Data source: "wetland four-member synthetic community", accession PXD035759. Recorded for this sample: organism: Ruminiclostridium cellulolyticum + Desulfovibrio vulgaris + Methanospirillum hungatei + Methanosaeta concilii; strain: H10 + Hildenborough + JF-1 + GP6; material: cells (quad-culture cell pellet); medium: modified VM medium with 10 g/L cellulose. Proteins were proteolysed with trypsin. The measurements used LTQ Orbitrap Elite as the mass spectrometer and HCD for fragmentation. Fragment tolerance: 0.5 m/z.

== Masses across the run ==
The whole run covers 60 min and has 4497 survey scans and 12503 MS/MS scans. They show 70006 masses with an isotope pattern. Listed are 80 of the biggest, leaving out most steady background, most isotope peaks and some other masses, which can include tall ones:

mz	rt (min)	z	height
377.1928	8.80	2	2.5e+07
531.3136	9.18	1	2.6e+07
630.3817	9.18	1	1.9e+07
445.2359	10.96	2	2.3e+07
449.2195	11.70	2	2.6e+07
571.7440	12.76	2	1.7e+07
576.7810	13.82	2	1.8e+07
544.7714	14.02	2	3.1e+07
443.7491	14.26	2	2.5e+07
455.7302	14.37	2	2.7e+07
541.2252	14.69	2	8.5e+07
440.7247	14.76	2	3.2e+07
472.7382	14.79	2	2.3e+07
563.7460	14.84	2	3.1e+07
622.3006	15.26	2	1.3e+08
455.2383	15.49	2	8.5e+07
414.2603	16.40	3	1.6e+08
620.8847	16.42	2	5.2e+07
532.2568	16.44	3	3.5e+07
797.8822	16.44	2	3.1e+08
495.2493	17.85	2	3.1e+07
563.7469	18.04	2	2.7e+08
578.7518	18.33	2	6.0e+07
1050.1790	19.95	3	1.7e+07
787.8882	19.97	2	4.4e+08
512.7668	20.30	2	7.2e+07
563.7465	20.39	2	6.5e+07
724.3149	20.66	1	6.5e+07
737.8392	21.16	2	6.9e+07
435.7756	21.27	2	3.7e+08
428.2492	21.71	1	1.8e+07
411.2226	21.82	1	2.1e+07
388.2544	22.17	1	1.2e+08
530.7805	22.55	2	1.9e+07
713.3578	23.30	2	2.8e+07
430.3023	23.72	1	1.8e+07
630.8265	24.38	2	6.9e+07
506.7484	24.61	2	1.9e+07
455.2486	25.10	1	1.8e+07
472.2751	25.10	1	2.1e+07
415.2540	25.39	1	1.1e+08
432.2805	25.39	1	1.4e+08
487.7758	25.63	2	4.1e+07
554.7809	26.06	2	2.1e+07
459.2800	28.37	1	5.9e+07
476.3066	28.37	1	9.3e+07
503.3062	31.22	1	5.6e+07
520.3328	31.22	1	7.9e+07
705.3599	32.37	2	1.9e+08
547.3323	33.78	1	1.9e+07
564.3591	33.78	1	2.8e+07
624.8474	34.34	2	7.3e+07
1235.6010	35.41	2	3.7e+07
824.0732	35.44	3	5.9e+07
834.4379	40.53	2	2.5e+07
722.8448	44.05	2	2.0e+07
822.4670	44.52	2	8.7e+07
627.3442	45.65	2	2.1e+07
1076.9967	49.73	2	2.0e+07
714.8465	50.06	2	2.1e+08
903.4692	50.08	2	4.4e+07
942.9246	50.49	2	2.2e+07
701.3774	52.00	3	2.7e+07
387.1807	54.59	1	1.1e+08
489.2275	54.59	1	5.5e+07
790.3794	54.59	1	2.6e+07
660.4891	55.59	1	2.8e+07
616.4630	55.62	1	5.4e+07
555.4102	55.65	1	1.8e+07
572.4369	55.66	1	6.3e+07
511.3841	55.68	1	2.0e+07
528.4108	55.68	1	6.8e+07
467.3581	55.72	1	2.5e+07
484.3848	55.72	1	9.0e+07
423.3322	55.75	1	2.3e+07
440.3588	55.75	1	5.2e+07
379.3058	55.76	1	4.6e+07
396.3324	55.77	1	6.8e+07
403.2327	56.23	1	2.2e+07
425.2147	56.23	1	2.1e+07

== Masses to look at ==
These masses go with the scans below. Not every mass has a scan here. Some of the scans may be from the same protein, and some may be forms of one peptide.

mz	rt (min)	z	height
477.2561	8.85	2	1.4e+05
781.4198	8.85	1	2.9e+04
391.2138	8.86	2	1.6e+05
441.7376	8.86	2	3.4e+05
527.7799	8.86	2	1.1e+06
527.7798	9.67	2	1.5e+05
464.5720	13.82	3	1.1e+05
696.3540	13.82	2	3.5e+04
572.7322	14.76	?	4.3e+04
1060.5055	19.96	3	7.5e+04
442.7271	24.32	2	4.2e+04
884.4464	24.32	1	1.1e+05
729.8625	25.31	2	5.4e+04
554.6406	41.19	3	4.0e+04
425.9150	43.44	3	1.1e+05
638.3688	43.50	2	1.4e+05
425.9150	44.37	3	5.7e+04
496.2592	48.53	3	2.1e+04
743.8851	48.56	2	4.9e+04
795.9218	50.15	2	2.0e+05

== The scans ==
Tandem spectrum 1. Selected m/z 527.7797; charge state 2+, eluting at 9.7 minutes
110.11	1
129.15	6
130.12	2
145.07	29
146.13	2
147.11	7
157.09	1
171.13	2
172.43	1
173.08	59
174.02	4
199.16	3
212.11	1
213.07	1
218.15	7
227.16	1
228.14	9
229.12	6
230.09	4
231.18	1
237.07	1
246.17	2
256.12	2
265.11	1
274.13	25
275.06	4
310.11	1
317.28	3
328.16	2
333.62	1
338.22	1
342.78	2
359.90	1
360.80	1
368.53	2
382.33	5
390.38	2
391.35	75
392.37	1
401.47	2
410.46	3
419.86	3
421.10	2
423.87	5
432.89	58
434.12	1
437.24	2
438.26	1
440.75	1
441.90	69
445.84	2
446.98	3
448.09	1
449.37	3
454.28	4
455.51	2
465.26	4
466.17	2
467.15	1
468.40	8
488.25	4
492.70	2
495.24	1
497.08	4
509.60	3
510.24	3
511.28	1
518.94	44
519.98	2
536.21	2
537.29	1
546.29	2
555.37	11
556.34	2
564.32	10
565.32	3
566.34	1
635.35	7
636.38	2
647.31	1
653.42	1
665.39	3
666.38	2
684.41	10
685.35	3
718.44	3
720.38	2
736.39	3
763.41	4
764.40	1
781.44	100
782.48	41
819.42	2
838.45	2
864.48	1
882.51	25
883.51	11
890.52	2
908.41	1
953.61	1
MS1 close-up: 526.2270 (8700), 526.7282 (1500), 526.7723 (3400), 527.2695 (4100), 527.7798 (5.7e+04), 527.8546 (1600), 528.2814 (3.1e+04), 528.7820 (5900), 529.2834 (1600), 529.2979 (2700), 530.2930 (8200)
Best hit: TATPETHVAK
Confidence: near certain
Source protein: PpiC-type peptidyl-prolyl cis-trans isomerase (Ccel_0751, B8I7X2)
Matched peaks:
y1-H2O 129.15
a2 145.07
y1 147.11
b2 173.08
y2 218.15
a3 246.17
b3-H2O 256.12
b3 274.13
y3 317.28
y7^2+ 391.35
y8-H2O^2+ 432.89
y8^2+ 441.90
y4 454.28
precursor-H2O^2+ 518.94
y5 555.37
y5 iso1 556.34
y6 684.41
y6 iso1 685.35
b7-H2O 720.38
y7-H2O 763.41
y7 781.44
y7 iso1 782.48
b8-H2O 819.42
y8 882.51
y8 iso1 883.51

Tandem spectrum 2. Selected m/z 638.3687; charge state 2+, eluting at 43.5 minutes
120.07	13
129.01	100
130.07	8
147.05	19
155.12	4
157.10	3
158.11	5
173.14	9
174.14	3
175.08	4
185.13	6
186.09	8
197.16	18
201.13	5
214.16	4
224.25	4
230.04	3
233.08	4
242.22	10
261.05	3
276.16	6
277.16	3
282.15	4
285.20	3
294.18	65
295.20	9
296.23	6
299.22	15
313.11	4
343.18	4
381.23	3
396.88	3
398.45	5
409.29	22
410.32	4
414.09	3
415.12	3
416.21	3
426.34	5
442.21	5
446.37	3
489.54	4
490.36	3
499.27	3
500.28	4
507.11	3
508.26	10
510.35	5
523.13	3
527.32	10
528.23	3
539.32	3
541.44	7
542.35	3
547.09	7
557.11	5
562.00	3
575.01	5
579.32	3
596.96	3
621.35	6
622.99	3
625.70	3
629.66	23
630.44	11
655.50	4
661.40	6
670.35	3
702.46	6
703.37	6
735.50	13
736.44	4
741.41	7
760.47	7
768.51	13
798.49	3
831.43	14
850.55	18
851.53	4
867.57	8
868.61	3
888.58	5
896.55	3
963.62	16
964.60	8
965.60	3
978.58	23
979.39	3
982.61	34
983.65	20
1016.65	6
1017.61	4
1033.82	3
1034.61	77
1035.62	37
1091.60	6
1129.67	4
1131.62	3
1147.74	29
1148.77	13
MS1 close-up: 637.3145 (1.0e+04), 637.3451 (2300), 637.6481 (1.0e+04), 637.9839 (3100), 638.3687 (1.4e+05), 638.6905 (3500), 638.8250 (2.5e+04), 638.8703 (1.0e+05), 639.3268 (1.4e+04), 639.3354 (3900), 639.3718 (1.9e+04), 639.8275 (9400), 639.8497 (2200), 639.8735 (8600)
Best hit: KIALDNIVDFK
Confidence: near certain
Source protein: PpiC-type peptidyl-prolyl cis-trans isomerase (Ccel_0751, B8I7X2)
Matched peaks:
Imm-F 120.07
y1-H2O 129.01
y1 147.05
a2 214.16
b2-H2O 224.25
b2 242.22
a3 285.20
y2 294.18
a4 398.45
y3 or b4-NH3 409.29
b4 426.34
y4 508.26
b5 541.44
b5 iso1 542.35
y5 621.35
precursor-H2O^2+ 629.66
b6 655.50
y6 735.50
y6 iso1 736.44
b7 768.51
y7 or b8-NH3 850.55
b8 867.57
b8 iso1 868.61
y8 963.62
b9 982.61
b9 iso1 983.65
y9-H2O 1016.65
y9 1034.61
y9 iso1 1035.62
y10 1147.74
y10 iso1 1148.77

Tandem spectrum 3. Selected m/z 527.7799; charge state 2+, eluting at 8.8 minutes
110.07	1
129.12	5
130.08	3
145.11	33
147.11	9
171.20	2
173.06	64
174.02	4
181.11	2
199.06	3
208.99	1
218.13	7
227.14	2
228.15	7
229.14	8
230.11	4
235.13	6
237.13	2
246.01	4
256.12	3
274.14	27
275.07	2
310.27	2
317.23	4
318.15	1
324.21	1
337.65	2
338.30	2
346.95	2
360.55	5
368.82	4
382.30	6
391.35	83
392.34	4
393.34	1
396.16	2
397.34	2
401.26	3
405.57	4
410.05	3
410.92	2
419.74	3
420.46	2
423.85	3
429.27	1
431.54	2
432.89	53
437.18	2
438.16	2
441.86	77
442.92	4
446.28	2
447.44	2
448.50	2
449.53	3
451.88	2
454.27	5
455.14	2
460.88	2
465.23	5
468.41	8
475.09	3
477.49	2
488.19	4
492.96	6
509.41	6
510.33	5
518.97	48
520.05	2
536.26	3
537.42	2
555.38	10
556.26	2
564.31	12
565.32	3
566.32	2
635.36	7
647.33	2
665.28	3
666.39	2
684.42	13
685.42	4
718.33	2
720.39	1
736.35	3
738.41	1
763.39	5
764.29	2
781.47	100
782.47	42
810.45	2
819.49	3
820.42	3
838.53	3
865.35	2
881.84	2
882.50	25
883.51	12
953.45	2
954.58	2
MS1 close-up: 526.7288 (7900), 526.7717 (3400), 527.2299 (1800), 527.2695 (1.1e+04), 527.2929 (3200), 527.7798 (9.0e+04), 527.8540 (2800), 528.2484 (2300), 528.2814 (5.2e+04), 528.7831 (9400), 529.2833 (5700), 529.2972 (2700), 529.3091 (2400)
Same precursor as scan 1. Recurring here: that scan's y3, y4, y5, y6, y7, y7^2+, y8 and y8^2+.
Best hit: TATPETHVAK
Confidence: near certain
Source protein: PpiC-type peptidyl-prolyl cis-trans isomerase (Ccel_0751, B8I7X2)
Matched peaks:
y1-H2O 129.12
a2 145.11
y1 147.11
b2 173.06
y2 218.13
b3-H2O 256.12
b3 274.14
y3 317.23
y7^2+ 391.35
y8-H2O^2+ 432.89
y8^2+ 441.86
y4 454.27
y9-H2O^2+ 468.41
precursor-H2O^2+ 518.97
y5 555.38
y5 iso1 556.26
y6 684.42
y6 iso1 685.42
b7 738.41
y7-H2O 763.39
y7-H2O iso1 764.29
y7 781.47
y7 iso1 782.47
b8-H2O 819.49
y8 882.50
y8 iso1 883.51

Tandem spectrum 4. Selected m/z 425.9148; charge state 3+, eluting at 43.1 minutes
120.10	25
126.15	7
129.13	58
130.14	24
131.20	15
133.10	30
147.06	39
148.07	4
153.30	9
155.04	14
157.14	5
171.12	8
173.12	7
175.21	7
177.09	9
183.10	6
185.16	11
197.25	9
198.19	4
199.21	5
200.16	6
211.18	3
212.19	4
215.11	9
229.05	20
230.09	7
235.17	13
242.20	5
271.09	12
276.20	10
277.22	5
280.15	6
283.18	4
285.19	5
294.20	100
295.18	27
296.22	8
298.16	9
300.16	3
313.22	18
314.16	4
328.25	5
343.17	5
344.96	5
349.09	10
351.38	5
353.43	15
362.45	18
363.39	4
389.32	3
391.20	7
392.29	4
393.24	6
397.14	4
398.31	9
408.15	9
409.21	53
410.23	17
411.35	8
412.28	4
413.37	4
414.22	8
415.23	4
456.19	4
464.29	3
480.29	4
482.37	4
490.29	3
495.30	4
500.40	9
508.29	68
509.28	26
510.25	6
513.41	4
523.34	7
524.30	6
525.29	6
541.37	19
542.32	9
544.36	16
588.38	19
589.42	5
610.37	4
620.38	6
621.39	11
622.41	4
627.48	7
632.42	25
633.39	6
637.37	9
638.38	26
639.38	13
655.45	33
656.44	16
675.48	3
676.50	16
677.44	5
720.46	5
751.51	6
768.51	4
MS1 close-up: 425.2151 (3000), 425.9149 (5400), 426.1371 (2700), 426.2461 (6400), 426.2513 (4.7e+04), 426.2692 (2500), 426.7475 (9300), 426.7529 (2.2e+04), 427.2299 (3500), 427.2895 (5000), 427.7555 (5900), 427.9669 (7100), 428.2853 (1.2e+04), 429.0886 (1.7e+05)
Same neutral mass as scan 2, at another charge and at about the same time. The peaks in common include scan 2's b2, b5, b6, b7, y1, y2, y4 and y5.
Best hit: KIALDNIVDFK
Confidence: near certain
Source protein: PpiC-type peptidyl-prolyl cis-trans isomerase (Ccel_0751, B8I7X2)
Matched peaks:
Imm-F 120.10
y1-H2O 129.13
y1 147.06
b2 242.20
b5^2+ 271.09
y2-H2O 276.20
y2 294.20
b3 313.22
y3-H2O 391.20
a4 398.31
y3 409.21
y3 iso1 410.23
y4-H2O 490.29
y4 508.29
y4 iso1 509.28
b5 541.37
b5 iso1 542.32
y5 621.39
y5 iso1 622.41
b6-H2O 637.37
b6 655.45
b6 iso1 656.44
b7 768.51

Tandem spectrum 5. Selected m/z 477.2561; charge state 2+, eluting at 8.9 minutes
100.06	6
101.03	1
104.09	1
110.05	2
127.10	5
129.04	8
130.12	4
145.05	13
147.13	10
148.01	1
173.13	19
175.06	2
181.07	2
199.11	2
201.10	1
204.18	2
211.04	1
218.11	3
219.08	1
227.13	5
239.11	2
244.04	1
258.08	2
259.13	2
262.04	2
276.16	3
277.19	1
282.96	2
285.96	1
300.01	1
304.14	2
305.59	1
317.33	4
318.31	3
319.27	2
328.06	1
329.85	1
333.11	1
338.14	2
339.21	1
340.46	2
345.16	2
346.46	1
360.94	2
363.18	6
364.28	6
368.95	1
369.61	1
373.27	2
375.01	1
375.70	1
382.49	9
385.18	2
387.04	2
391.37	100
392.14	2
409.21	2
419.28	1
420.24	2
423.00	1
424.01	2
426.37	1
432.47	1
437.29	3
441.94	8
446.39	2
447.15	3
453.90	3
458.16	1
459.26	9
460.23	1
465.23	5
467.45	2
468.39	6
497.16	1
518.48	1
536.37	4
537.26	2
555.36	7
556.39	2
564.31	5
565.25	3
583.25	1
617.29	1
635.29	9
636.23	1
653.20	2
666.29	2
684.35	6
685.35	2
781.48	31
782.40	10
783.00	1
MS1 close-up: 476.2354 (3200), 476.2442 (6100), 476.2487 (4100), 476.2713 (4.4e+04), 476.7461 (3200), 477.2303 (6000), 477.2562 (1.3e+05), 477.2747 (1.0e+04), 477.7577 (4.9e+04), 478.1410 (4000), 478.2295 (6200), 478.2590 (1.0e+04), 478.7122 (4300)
Against scan 1, the neutral mass is about 101.05 Da lighter. The peaks in common include that scan's y1, y2, y3, y5, y6, y7 and y7^2+. Moved by the same mass: that scan's b3 to 173.13 (b2 here).
Best hit: ATPETHVAK
Confidence: near certain
Source protein: PpiC-type peptidyl-prolyl cis-trans isomerase (Ccel_0751, B8I7X2)
Matched peaks:
y1-H2O 129.04
a2 145.05
y1 147.13
b2 173.13
y2 218.11
y3 317.33
y7-H2O^2+ 382.49
y7^2+ 391.37
y4-NH3 437.29
precursor-H2O^2+ 468.39
y5 555.36
y5 iso1 556.39
y6 684.35
y6 iso1 685.35
y7 781.48
y7 iso1 782.40

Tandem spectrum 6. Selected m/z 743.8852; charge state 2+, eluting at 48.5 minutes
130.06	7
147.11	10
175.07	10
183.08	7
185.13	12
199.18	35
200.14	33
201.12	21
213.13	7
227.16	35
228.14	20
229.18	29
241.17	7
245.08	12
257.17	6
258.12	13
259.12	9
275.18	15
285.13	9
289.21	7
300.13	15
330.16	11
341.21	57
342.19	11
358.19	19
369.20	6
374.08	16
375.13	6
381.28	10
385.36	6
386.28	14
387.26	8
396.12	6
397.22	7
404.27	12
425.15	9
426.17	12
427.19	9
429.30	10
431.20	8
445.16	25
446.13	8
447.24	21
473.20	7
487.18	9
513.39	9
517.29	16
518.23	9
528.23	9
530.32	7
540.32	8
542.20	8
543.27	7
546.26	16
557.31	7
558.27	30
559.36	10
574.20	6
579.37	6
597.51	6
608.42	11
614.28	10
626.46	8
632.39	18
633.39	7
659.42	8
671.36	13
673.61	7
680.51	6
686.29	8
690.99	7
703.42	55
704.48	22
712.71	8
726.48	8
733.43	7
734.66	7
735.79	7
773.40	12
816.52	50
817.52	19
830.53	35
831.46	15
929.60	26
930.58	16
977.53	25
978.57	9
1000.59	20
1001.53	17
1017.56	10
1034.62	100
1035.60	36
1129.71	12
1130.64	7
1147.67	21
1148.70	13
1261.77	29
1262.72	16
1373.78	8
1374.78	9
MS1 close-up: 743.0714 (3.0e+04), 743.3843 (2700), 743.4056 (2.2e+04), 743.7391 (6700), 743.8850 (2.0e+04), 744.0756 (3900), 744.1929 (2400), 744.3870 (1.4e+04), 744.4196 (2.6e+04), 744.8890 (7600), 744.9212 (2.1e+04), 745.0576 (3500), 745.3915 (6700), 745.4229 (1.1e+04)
Best hit: IDEEALIADIEQK
Confidence: near certain
Source protein: Uncharacterized protein (Ccel_2891, B8I885)
Matched peaks:
y1-NH3 130.06
y1 147.11
b2 229.18
y2-H2O 257.17
y2 275.18
a3 330.16
b3 358.19
y3-H2O 386.28
y3 404.27
b4 487.18
y4 517.29
a5 530.32
b5-H2O 540.32
b5 558.27
b5 iso1 559.36
y5 632.39
y5 iso1 633.39
b6 671.36
y6-NH3 686.29
y6 703.42
y6 iso1 704.48
y7 816.52
y7 iso1 817.52
y8 929.60
y8 iso1 930.58
y9 1000.59
y10 1129.71
y10 iso1 1130.64
y12 1373.78

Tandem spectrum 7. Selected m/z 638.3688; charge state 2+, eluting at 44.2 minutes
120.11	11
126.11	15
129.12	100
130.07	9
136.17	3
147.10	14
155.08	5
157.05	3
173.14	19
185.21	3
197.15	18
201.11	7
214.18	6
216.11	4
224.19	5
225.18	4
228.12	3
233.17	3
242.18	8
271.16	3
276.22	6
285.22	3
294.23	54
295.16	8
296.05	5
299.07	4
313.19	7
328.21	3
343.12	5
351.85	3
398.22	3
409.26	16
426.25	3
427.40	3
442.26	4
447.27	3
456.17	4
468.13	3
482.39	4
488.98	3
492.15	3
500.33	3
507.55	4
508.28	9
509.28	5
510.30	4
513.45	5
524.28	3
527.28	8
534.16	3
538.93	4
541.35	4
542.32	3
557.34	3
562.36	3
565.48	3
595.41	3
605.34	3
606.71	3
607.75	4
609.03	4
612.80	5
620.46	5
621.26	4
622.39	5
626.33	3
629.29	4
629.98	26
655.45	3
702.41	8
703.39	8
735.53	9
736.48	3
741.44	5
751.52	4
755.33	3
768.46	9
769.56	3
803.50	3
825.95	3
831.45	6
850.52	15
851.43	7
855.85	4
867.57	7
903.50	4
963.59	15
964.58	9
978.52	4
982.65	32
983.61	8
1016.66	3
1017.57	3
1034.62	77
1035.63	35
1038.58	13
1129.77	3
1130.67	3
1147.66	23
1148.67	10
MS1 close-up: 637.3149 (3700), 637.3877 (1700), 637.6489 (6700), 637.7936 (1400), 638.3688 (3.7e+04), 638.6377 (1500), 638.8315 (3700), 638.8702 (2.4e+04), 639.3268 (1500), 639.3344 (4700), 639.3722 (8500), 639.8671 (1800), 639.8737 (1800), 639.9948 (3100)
The same precursor as scan 2. Shared peaks include that scan's b9, y1, y2, y4, y6, y8, y9 and y10.
Best hit: KIALDNIVDFK
Confidence: near certain
Source protein: PpiC-type peptidyl-prolyl cis-trans isomerase (Ccel_0751, B8I7X2)
Matched peaks:
Imm-F 120.11
y1-H2O 129.12
y1 147.10
a2 214.18
b2-H2O 224.19
b2 242.18
y2-H2O 276.22
a3 285.22
y2 294.23
b3 313.19
y3 409.26
y4 508.28
b5-NH3 524.28
b5 541.35
b6 655.45
y6 735.53
y6 iso1 736.48
b7-NH3 751.52
b7 768.46
b7 iso1 769.56
y7 850.52
y7 iso1 851.43
b8 867.57
y8 963.59
b9 982.65
b9 iso1 983.61
y9-H2O 1016.66
y9 1034.62
y9 iso1 1035.63
y10 1147.66
y10 iso1 1148.67

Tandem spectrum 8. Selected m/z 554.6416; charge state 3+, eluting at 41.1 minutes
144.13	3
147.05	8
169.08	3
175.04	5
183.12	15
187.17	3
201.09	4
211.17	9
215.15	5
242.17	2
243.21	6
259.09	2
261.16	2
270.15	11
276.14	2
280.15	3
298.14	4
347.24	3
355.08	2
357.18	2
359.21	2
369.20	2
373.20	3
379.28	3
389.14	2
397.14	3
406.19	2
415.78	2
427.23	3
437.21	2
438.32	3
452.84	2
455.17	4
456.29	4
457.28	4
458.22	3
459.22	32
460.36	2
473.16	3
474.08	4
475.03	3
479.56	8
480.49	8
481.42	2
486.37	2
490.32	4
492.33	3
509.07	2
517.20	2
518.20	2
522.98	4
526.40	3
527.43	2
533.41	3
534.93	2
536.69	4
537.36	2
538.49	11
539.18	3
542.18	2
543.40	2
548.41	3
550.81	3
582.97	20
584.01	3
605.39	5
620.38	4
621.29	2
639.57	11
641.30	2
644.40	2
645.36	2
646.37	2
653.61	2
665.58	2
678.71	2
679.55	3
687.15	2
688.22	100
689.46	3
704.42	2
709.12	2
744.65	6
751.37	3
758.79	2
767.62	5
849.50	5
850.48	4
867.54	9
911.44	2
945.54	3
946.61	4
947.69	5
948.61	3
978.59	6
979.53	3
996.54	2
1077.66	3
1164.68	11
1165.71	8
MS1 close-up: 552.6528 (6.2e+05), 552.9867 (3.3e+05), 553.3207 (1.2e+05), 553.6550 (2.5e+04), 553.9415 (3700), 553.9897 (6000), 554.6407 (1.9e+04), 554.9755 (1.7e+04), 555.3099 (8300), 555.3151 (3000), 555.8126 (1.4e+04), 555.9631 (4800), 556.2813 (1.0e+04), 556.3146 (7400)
Best hit: SSIPISVEGFKQLEK
Confidence: near certain
Source protein: Transcription elongation factor GreA (greA, Q725M4, Nitratidesulfovibrio vulgaris)
Matched peaks:
b2 175.04
b3-H2O 270.15
y2 276.14
y12^3+ 459.22
y10^2+ 582.97
y11^2+ 639.57
y5 645.36
y12^2+ 688.22
y7 849.50
y8 978.59
y8 iso1 979.53
y9 1077.66
y10 1164.68
y10 iso1 1165.71

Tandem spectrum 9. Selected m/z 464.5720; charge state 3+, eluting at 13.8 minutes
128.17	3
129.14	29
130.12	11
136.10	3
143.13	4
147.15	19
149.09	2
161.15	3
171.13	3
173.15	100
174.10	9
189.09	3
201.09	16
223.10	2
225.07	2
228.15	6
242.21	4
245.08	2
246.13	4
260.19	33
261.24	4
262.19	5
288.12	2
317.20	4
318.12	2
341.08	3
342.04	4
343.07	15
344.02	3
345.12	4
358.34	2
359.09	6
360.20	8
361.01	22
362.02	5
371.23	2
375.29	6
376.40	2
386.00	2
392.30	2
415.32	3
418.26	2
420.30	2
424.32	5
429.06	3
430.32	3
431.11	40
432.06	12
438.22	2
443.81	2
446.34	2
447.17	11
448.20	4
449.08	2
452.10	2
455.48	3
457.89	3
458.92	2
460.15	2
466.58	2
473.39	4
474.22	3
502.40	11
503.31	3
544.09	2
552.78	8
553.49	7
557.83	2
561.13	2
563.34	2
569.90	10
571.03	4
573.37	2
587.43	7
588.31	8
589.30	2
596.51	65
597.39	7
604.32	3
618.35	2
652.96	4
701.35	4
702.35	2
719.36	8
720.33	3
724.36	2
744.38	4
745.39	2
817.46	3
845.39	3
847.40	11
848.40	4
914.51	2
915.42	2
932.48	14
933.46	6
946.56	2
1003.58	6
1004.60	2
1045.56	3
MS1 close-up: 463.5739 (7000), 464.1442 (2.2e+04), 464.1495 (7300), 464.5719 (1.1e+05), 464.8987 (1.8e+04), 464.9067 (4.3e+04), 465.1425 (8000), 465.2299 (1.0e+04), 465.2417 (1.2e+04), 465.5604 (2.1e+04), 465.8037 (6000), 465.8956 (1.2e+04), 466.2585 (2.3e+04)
Best hit: SLSTGVKDNDDIK
Confidence: near certain
Source protein: Uncharacterized protein (Ccel_2891, B8I885)
Matched peaks:
y1-H2O 129.14
y1 147.15
a2 173.15
b2 201.09
y2-H2O 242.21
y2 260.19
b3 288.12
y6^2+ 360.20
y3 375.29
y3 iso1 376.40
y7^2+ 424.32
b5 446.34
y9^2+ 502.40
y10^2+ 552.78
y11^2+ 596.51
y5 604.32
y12^2+ 652.96
y6 719.36
y6 iso1 720.33
y7 847.40
y7 iso1 848.40
y8 946.56
y9 1003.58
y9 iso1 1004.60

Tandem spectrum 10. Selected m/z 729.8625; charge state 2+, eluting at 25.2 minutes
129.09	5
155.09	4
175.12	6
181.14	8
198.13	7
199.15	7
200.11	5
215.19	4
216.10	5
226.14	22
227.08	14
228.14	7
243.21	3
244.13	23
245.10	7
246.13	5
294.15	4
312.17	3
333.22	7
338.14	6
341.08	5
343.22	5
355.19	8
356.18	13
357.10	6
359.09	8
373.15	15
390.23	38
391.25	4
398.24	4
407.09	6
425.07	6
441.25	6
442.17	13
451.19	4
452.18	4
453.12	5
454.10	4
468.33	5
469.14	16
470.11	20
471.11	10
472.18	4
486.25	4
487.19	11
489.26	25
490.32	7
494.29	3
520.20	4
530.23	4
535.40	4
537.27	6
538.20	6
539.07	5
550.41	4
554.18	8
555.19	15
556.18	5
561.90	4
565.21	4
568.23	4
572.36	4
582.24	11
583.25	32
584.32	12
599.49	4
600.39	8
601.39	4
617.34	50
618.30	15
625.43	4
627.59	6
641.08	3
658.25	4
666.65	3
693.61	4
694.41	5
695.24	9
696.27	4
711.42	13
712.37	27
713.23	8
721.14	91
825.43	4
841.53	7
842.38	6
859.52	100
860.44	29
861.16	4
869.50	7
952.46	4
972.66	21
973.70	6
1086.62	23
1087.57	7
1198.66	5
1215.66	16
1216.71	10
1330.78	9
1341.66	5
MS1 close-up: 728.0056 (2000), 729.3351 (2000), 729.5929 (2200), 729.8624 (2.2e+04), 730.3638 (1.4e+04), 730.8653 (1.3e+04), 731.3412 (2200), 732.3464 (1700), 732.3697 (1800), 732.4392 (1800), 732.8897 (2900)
Best hit: QDENIEIQVGSAR
Confidence: near certain
Source protein: ABC transporter related (Ccel_0123, B8I4F7)
Matched peaks:
y1 175.12
a2 216.10
b2-H2O 226.14
b2 244.13
y2 246.13
y3 333.22
b3-H2O 355.19
b3-NH3 356.18
b3 373.15
y4 390.23
y4 iso1 391.25
b4-H2O 469.14
b4-NH3 470.11
b4 487.19
y5 489.26
y5 iso1 490.32
a5 572.36
b5-H2O 582.24
b5-NH3 583.25
b5-NH3 iso1 584.32
y6 617.34
y6 iso1 618.30
b6-H2O 711.42
b6-NH3 or y7-H2O 712.37
precursor-H2O^2+ 721.14
b7-NH3 825.43
y8-H2O 841.53
y8 859.52
y8 iso1 860.44
b8-H2O 952.46
y9 972.66
y9 iso1 973.70
y10 1086.62
y10 iso1 1087.57
y11-NH3 1198.66
y11 1215.66
y11 iso1 1216.71
y12 1330.78

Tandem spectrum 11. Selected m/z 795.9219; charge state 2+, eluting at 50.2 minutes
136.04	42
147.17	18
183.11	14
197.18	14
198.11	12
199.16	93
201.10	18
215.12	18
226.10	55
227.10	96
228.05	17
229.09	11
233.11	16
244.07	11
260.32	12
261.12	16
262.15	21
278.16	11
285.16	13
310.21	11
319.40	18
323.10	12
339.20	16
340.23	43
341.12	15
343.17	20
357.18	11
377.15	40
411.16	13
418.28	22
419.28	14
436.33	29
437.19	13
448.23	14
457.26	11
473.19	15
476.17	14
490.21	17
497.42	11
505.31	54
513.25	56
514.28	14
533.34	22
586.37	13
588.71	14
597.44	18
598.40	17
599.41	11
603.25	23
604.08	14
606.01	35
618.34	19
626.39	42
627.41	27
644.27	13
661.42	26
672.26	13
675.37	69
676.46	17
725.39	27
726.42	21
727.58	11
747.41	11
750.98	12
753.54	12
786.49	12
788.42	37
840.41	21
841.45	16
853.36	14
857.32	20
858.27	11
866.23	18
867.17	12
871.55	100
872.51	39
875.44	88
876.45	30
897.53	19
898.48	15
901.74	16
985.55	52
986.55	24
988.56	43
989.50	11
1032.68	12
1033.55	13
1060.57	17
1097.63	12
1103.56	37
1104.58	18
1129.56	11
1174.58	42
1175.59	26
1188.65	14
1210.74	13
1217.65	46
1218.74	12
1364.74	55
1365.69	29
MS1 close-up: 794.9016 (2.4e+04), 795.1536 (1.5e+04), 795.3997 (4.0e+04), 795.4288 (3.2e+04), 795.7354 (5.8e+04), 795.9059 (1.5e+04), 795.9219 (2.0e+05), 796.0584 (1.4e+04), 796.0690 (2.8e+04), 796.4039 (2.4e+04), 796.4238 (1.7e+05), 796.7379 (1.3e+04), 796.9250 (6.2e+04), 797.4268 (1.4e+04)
Best hit: ILFNDISLGIGEGDK
Confidence: near certain
Source protein: ABC transporter related (Ccel_0123, B8I4F7)
Matched peaks:
y1 147.17
a2 199.16
b2 227.10
y2 262.15
y4 448.23
y5 505.31
b5-NH3 586.37
b5 603.25
y6 618.34
y7 675.37
y7 iso1 676.46
y8 788.42
y9 875.44
y9 iso1 876.45
y10 988.56
y10 iso1 989.50
y11 1103.56
y11 iso1 1104.58
y12 1217.65
y12 iso1 1218.74
y13 1364.74
y13 iso1 1365.69

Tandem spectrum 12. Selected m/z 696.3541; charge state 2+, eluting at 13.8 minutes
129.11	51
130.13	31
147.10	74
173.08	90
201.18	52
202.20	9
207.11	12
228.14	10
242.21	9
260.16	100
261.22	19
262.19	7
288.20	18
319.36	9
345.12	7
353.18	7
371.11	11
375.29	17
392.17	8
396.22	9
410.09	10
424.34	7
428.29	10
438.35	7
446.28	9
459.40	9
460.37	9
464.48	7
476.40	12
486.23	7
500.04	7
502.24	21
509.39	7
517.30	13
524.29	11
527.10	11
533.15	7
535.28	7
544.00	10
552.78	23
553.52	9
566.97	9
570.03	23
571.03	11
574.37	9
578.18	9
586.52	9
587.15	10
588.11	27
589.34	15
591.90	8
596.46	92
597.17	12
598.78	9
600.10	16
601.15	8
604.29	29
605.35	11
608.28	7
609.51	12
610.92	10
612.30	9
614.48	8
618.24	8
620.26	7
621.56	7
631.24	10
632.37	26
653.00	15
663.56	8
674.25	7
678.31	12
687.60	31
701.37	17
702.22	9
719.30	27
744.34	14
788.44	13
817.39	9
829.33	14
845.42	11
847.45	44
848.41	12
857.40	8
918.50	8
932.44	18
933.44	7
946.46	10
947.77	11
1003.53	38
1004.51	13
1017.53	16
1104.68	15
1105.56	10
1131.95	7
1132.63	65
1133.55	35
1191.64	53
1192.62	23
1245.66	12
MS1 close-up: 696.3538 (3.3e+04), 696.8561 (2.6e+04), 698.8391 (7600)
The same neutral mass as scan 9, in a different charge state and at about the same time. Recurring here: that scan's y7, y7^2+, y8, y9, y9^2+, y10^2+, y11^2+ and y12^2+.
Best hit: SLSTGVKDNDDIK
Confidence: near certain
Source protein: Uncharacterized protein (Ccel_2891, B8I885)
Matched peaks:
y1-H2O 129.11
y1 147.10
a2 173.08
b2 201.18
y2-H2O 242.21
a3 or y2 260.16
b3 288.20
y3 375.29
y7^2+ 424.34
b5-H2O 428.29
b5 446.28
y9^2+ 502.24
b10^2+ 509.39
a6 517.30
y10^2+ 552.78
y11^2+ 596.46
y5 604.29
y5 iso1 605.35
y12^2+ 653.00
precursor-H2O^2+ 687.60
y6-H2O 701.37
y6-H2O iso1 702.22
y6 719.30
b8 788.44
y7 847.45
y7 iso1 848.41
y8 946.46
y9 1003.53
y9 iso1 1004.51
b10 1017.53
y10 1104.68
y10 iso1 1105.56
b11 1132.63
b11 iso1 1133.55
y11 1191.64
y11 iso1 1192.62
b12 1245.66

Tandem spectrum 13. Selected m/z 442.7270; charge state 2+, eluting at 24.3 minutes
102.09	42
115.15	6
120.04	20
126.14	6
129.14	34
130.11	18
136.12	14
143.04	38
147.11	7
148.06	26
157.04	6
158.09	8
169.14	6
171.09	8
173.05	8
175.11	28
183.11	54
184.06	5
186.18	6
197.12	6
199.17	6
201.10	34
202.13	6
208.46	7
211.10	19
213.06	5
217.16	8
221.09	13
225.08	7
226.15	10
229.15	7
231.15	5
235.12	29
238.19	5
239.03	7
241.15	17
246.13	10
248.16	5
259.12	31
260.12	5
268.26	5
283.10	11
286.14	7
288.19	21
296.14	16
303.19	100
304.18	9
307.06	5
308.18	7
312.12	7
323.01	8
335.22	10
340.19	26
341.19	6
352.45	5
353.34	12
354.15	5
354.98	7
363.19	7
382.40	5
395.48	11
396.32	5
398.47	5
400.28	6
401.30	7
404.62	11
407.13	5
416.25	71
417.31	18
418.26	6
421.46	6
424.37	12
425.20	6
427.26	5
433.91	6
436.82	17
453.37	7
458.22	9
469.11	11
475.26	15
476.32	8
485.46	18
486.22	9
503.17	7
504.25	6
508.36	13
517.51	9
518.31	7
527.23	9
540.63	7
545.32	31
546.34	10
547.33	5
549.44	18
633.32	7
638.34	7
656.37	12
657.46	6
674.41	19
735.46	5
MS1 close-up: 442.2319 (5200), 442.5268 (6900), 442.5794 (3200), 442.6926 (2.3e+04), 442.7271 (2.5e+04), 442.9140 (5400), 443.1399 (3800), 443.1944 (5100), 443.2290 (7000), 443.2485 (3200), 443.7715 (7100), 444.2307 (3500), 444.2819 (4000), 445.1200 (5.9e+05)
Best hit: (-17.03)-QVEELGAR
Confidence: near certain
Source protein: Hypoxanthine phosphoribosyltransferase (Ccel_0084, B8I4B8)
Matched peaks:
y1-NH3 158.09
y1 175.11
a2 183.11
b2 211.10
y2-NH3 229.15
y2 246.13
y3-NH3 286.14
y3 303.19
a3 312.12
b3 340.19
y4 416.25
y4 iso1 417.31
b4 469.11
y5 545.32
y5 iso1 546.34
y6-H2O 656.37
y6-H2O iso1 657.46
y6 674.41

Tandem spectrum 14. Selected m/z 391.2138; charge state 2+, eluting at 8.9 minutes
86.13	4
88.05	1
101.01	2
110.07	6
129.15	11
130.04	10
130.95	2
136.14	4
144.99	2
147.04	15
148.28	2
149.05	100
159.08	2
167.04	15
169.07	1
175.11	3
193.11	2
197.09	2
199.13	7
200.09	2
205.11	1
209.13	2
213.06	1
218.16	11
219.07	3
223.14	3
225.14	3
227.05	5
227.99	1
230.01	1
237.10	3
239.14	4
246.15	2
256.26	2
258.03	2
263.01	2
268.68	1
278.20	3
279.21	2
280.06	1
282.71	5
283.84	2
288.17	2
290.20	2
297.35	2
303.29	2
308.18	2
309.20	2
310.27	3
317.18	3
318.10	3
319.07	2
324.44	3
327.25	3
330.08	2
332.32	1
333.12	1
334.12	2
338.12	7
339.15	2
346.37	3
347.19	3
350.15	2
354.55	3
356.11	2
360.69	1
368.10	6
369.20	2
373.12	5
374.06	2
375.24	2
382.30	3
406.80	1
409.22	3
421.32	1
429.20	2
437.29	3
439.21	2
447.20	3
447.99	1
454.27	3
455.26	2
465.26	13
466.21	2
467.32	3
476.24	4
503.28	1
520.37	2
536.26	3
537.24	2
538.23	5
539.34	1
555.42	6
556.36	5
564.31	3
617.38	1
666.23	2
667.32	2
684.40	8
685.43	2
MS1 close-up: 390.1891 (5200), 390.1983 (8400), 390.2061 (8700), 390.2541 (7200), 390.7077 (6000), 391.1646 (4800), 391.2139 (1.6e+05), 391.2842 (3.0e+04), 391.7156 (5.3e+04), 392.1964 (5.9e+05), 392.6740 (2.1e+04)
Relative to scan 5, the neutral mass is about 172.08 Da lighter. The two peak together, so the shorter may have broken off the longer in the ion source. Recurring here: scan 5's y1, y2, y3, y5 and y6.
Best hit: PETHVAK
Confidence: near certain
Source protein: PpiC-type peptidyl-prolyl cis-trans isomerase (Ccel_0751, B8I7X2)
Matched peaks:
Imm-H 110.07
y1-H2O 129.15
y1 147.04
a2 199.13
y2 218.16
b2 227.05
y3 317.18
b4-H2O 447.20
y4 454.27
b4 465.26
b4 iso1 466.21
y5 555.42
b5 564.31
y6 684.40
y6 iso1 685.43

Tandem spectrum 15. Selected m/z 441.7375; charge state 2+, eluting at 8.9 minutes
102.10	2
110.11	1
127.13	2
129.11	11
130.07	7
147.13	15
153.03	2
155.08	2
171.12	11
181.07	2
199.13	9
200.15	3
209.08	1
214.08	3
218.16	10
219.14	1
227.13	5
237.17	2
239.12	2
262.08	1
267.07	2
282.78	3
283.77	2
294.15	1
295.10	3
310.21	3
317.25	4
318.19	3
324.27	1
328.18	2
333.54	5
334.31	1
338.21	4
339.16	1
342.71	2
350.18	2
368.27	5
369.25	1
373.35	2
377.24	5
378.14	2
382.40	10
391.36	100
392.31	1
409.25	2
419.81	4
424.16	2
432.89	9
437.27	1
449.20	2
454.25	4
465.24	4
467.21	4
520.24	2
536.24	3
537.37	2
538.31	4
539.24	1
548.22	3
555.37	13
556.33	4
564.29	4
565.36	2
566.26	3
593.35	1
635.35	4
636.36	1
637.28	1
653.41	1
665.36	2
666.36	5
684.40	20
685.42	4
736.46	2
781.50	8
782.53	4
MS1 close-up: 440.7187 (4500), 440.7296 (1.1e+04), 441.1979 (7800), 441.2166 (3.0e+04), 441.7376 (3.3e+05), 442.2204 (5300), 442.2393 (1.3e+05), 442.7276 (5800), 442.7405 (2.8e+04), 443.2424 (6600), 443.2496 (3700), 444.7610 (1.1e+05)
Compared with scan 5, this peptide measures about 71.04 Da lighter. The two peak together, so the shorter may have broken off the longer in the ion source. Recurring here: that scan's y1, y2, y3, y5, y6, y7 and y7^2+.
Best hit: TPETHVAK
Confidence: near certain
Source protein: PpiC-type peptidyl-prolyl cis-trans isomerase (Ccel_0751, B8I7X2)
Matched peaks:
y1-H2O 129.11
y1 147.13
a2 171.12
b2 199.13
y2 218.16
b3-H2O 310.21
y3 317.25
b3 328.18
y6^2+ 342.71
y7-H2O^2+ 382.40
y7^2+ 391.36
precursor-H2O^2+ 432.89
y4 454.25
b5-H2O 548.22
y5 555.37
y5 iso1 556.33
b5 566.26
b6 665.36
y6-H2O 666.36
y6 684.40
y6 iso1 685.42
b7 736.46
y7 781.50
y7 iso1 782.53

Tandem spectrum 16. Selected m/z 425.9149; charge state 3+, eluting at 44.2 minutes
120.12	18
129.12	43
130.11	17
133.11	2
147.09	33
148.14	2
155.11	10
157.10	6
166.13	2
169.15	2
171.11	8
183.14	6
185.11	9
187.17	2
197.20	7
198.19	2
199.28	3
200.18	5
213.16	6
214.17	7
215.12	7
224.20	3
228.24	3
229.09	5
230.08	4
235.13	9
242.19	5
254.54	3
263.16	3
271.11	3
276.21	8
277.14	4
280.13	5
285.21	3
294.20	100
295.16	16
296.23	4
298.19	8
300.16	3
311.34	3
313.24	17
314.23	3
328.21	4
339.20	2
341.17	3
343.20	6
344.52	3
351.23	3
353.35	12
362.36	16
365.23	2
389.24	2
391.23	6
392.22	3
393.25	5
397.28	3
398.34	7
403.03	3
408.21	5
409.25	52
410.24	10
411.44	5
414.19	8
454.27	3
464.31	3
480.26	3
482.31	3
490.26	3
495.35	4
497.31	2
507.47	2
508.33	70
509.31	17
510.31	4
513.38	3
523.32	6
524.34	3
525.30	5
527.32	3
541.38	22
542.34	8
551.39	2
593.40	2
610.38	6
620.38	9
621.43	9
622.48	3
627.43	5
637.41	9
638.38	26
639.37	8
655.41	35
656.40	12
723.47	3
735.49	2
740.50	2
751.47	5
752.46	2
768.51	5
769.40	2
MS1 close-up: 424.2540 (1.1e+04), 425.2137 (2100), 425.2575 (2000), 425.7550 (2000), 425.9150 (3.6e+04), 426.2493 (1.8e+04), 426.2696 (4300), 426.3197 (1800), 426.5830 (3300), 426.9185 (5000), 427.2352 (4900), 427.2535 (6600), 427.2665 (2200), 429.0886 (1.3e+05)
The same neutral mass as scan 2, at another charge. Shared peaks include that scan's b5, b6, b7, y1, y2, y4, y5 and y6.
Best hit: KIALDNIVDFK
Confidence: near certain
Source protein: PpiC-type peptidyl-prolyl cis-trans isomerase (Ccel_0751, B8I7X2)
Matched peaks:
Imm-F 120.12
y1-H2O 129.12
y1 147.09
b2 242.19
y2-H2O 276.21
y2 294.20
b3 313.24
y3 409.25
y3 iso1 410.24
y4 508.33
y4 iso1 509.31
b5 541.38
b5 iso1 542.34
y5 621.43
y5 iso1 622.48
b6-H2O 637.41
b6-NH3 638.38
b6-NH3 iso1 639.37
b6 655.41
b6 iso1 656.40
y6 735.49
b7 768.51
b7 iso1 769.40

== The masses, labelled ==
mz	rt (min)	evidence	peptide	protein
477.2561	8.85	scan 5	ATPETHVAK	PpiC-type peptidyl-prolyl cis-trans isomerase (B8I7X2)
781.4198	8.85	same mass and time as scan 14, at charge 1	PETHVAK	PpiC-type peptidyl-prolyl cis-trans isomerase (B8I7X2)
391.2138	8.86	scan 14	PETHVAK	PpiC-type peptidyl-prolyl cis-trans isomerase (B8I7X2)
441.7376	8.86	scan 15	TPETHVAK	PpiC-type peptidyl-prolyl cis-trans isomerase (B8I7X2)
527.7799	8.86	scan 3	TATPETHVAK	PpiC-type peptidyl-prolyl cis-trans isomerase (B8I7X2)
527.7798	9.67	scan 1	TATPETHVAK	PpiC-type peptidyl-prolyl cis-trans isomerase (B8I7X2)
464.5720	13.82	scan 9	SLSTGVKDNDDIK	Uncharacterized protein (B8I885)
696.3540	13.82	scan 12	SLSTGVKDNDDIK	Uncharacterized protein (B8I885)
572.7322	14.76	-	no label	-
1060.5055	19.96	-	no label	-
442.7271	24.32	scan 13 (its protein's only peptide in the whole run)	(-17.03)-QVEELGAR	Hypoxanthine phosphoribosyltransferase (B8I4B8) (rests on one peptide)
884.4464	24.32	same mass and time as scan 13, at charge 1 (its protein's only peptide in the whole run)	(-17.03)-QVEELGAR	Hypoxanthine phosphoribosyltransferase (B8I4B8) (rests on one peptide)
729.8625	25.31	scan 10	QDENIEIQVGSAR	ABC transporter related (B8I4F7)
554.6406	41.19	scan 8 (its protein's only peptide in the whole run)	SSIPISVEGFKQLEK	greA (rests on one peptide)
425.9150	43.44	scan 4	KIALDNIVDFK	PpiC-type peptidyl-prolyl cis-trans isomerase (B8I7X2)
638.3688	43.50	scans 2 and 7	KIALDNIVDFK	PpiC-type peptidyl-prolyl cis-trans isomerase (B8I7X2)
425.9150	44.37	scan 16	KIALDNIVDFK	PpiC-type peptidyl-prolyl cis-trans isomerase (B8I7X2)
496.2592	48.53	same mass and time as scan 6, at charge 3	IDEEALIADIEQK	Uncharacterized protein (B8I885)
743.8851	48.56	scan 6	IDEEALIADIEQK	Uncharacterized protein (B8I885)
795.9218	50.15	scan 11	ILFNDISLGIGEGDK	ABC transporter related (B8I4F7)

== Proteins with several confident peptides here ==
- Scans 1, 2, 3, 4, 5, 7, 14, 15 and 16: 5 peptides of PpiC-type peptidyl-prolyl cis-trans isomerase (Ccel_0751, B8I7X2). These scans cover residues 32-41 and 89-99 of its 347 residues.
- Scans 6, 9 and 12: 2 peptides of Uncharacterized protein (Ccel_2891, B8I885). These scans cover residues 36-48 and 117-129 of its 287 residues.
- Scans 10 and 11: 2 peptides of ABC transporter related (Ccel_0123, B8I4F7). These scans cover residues 17-31 and 301-313 of its 643 residues.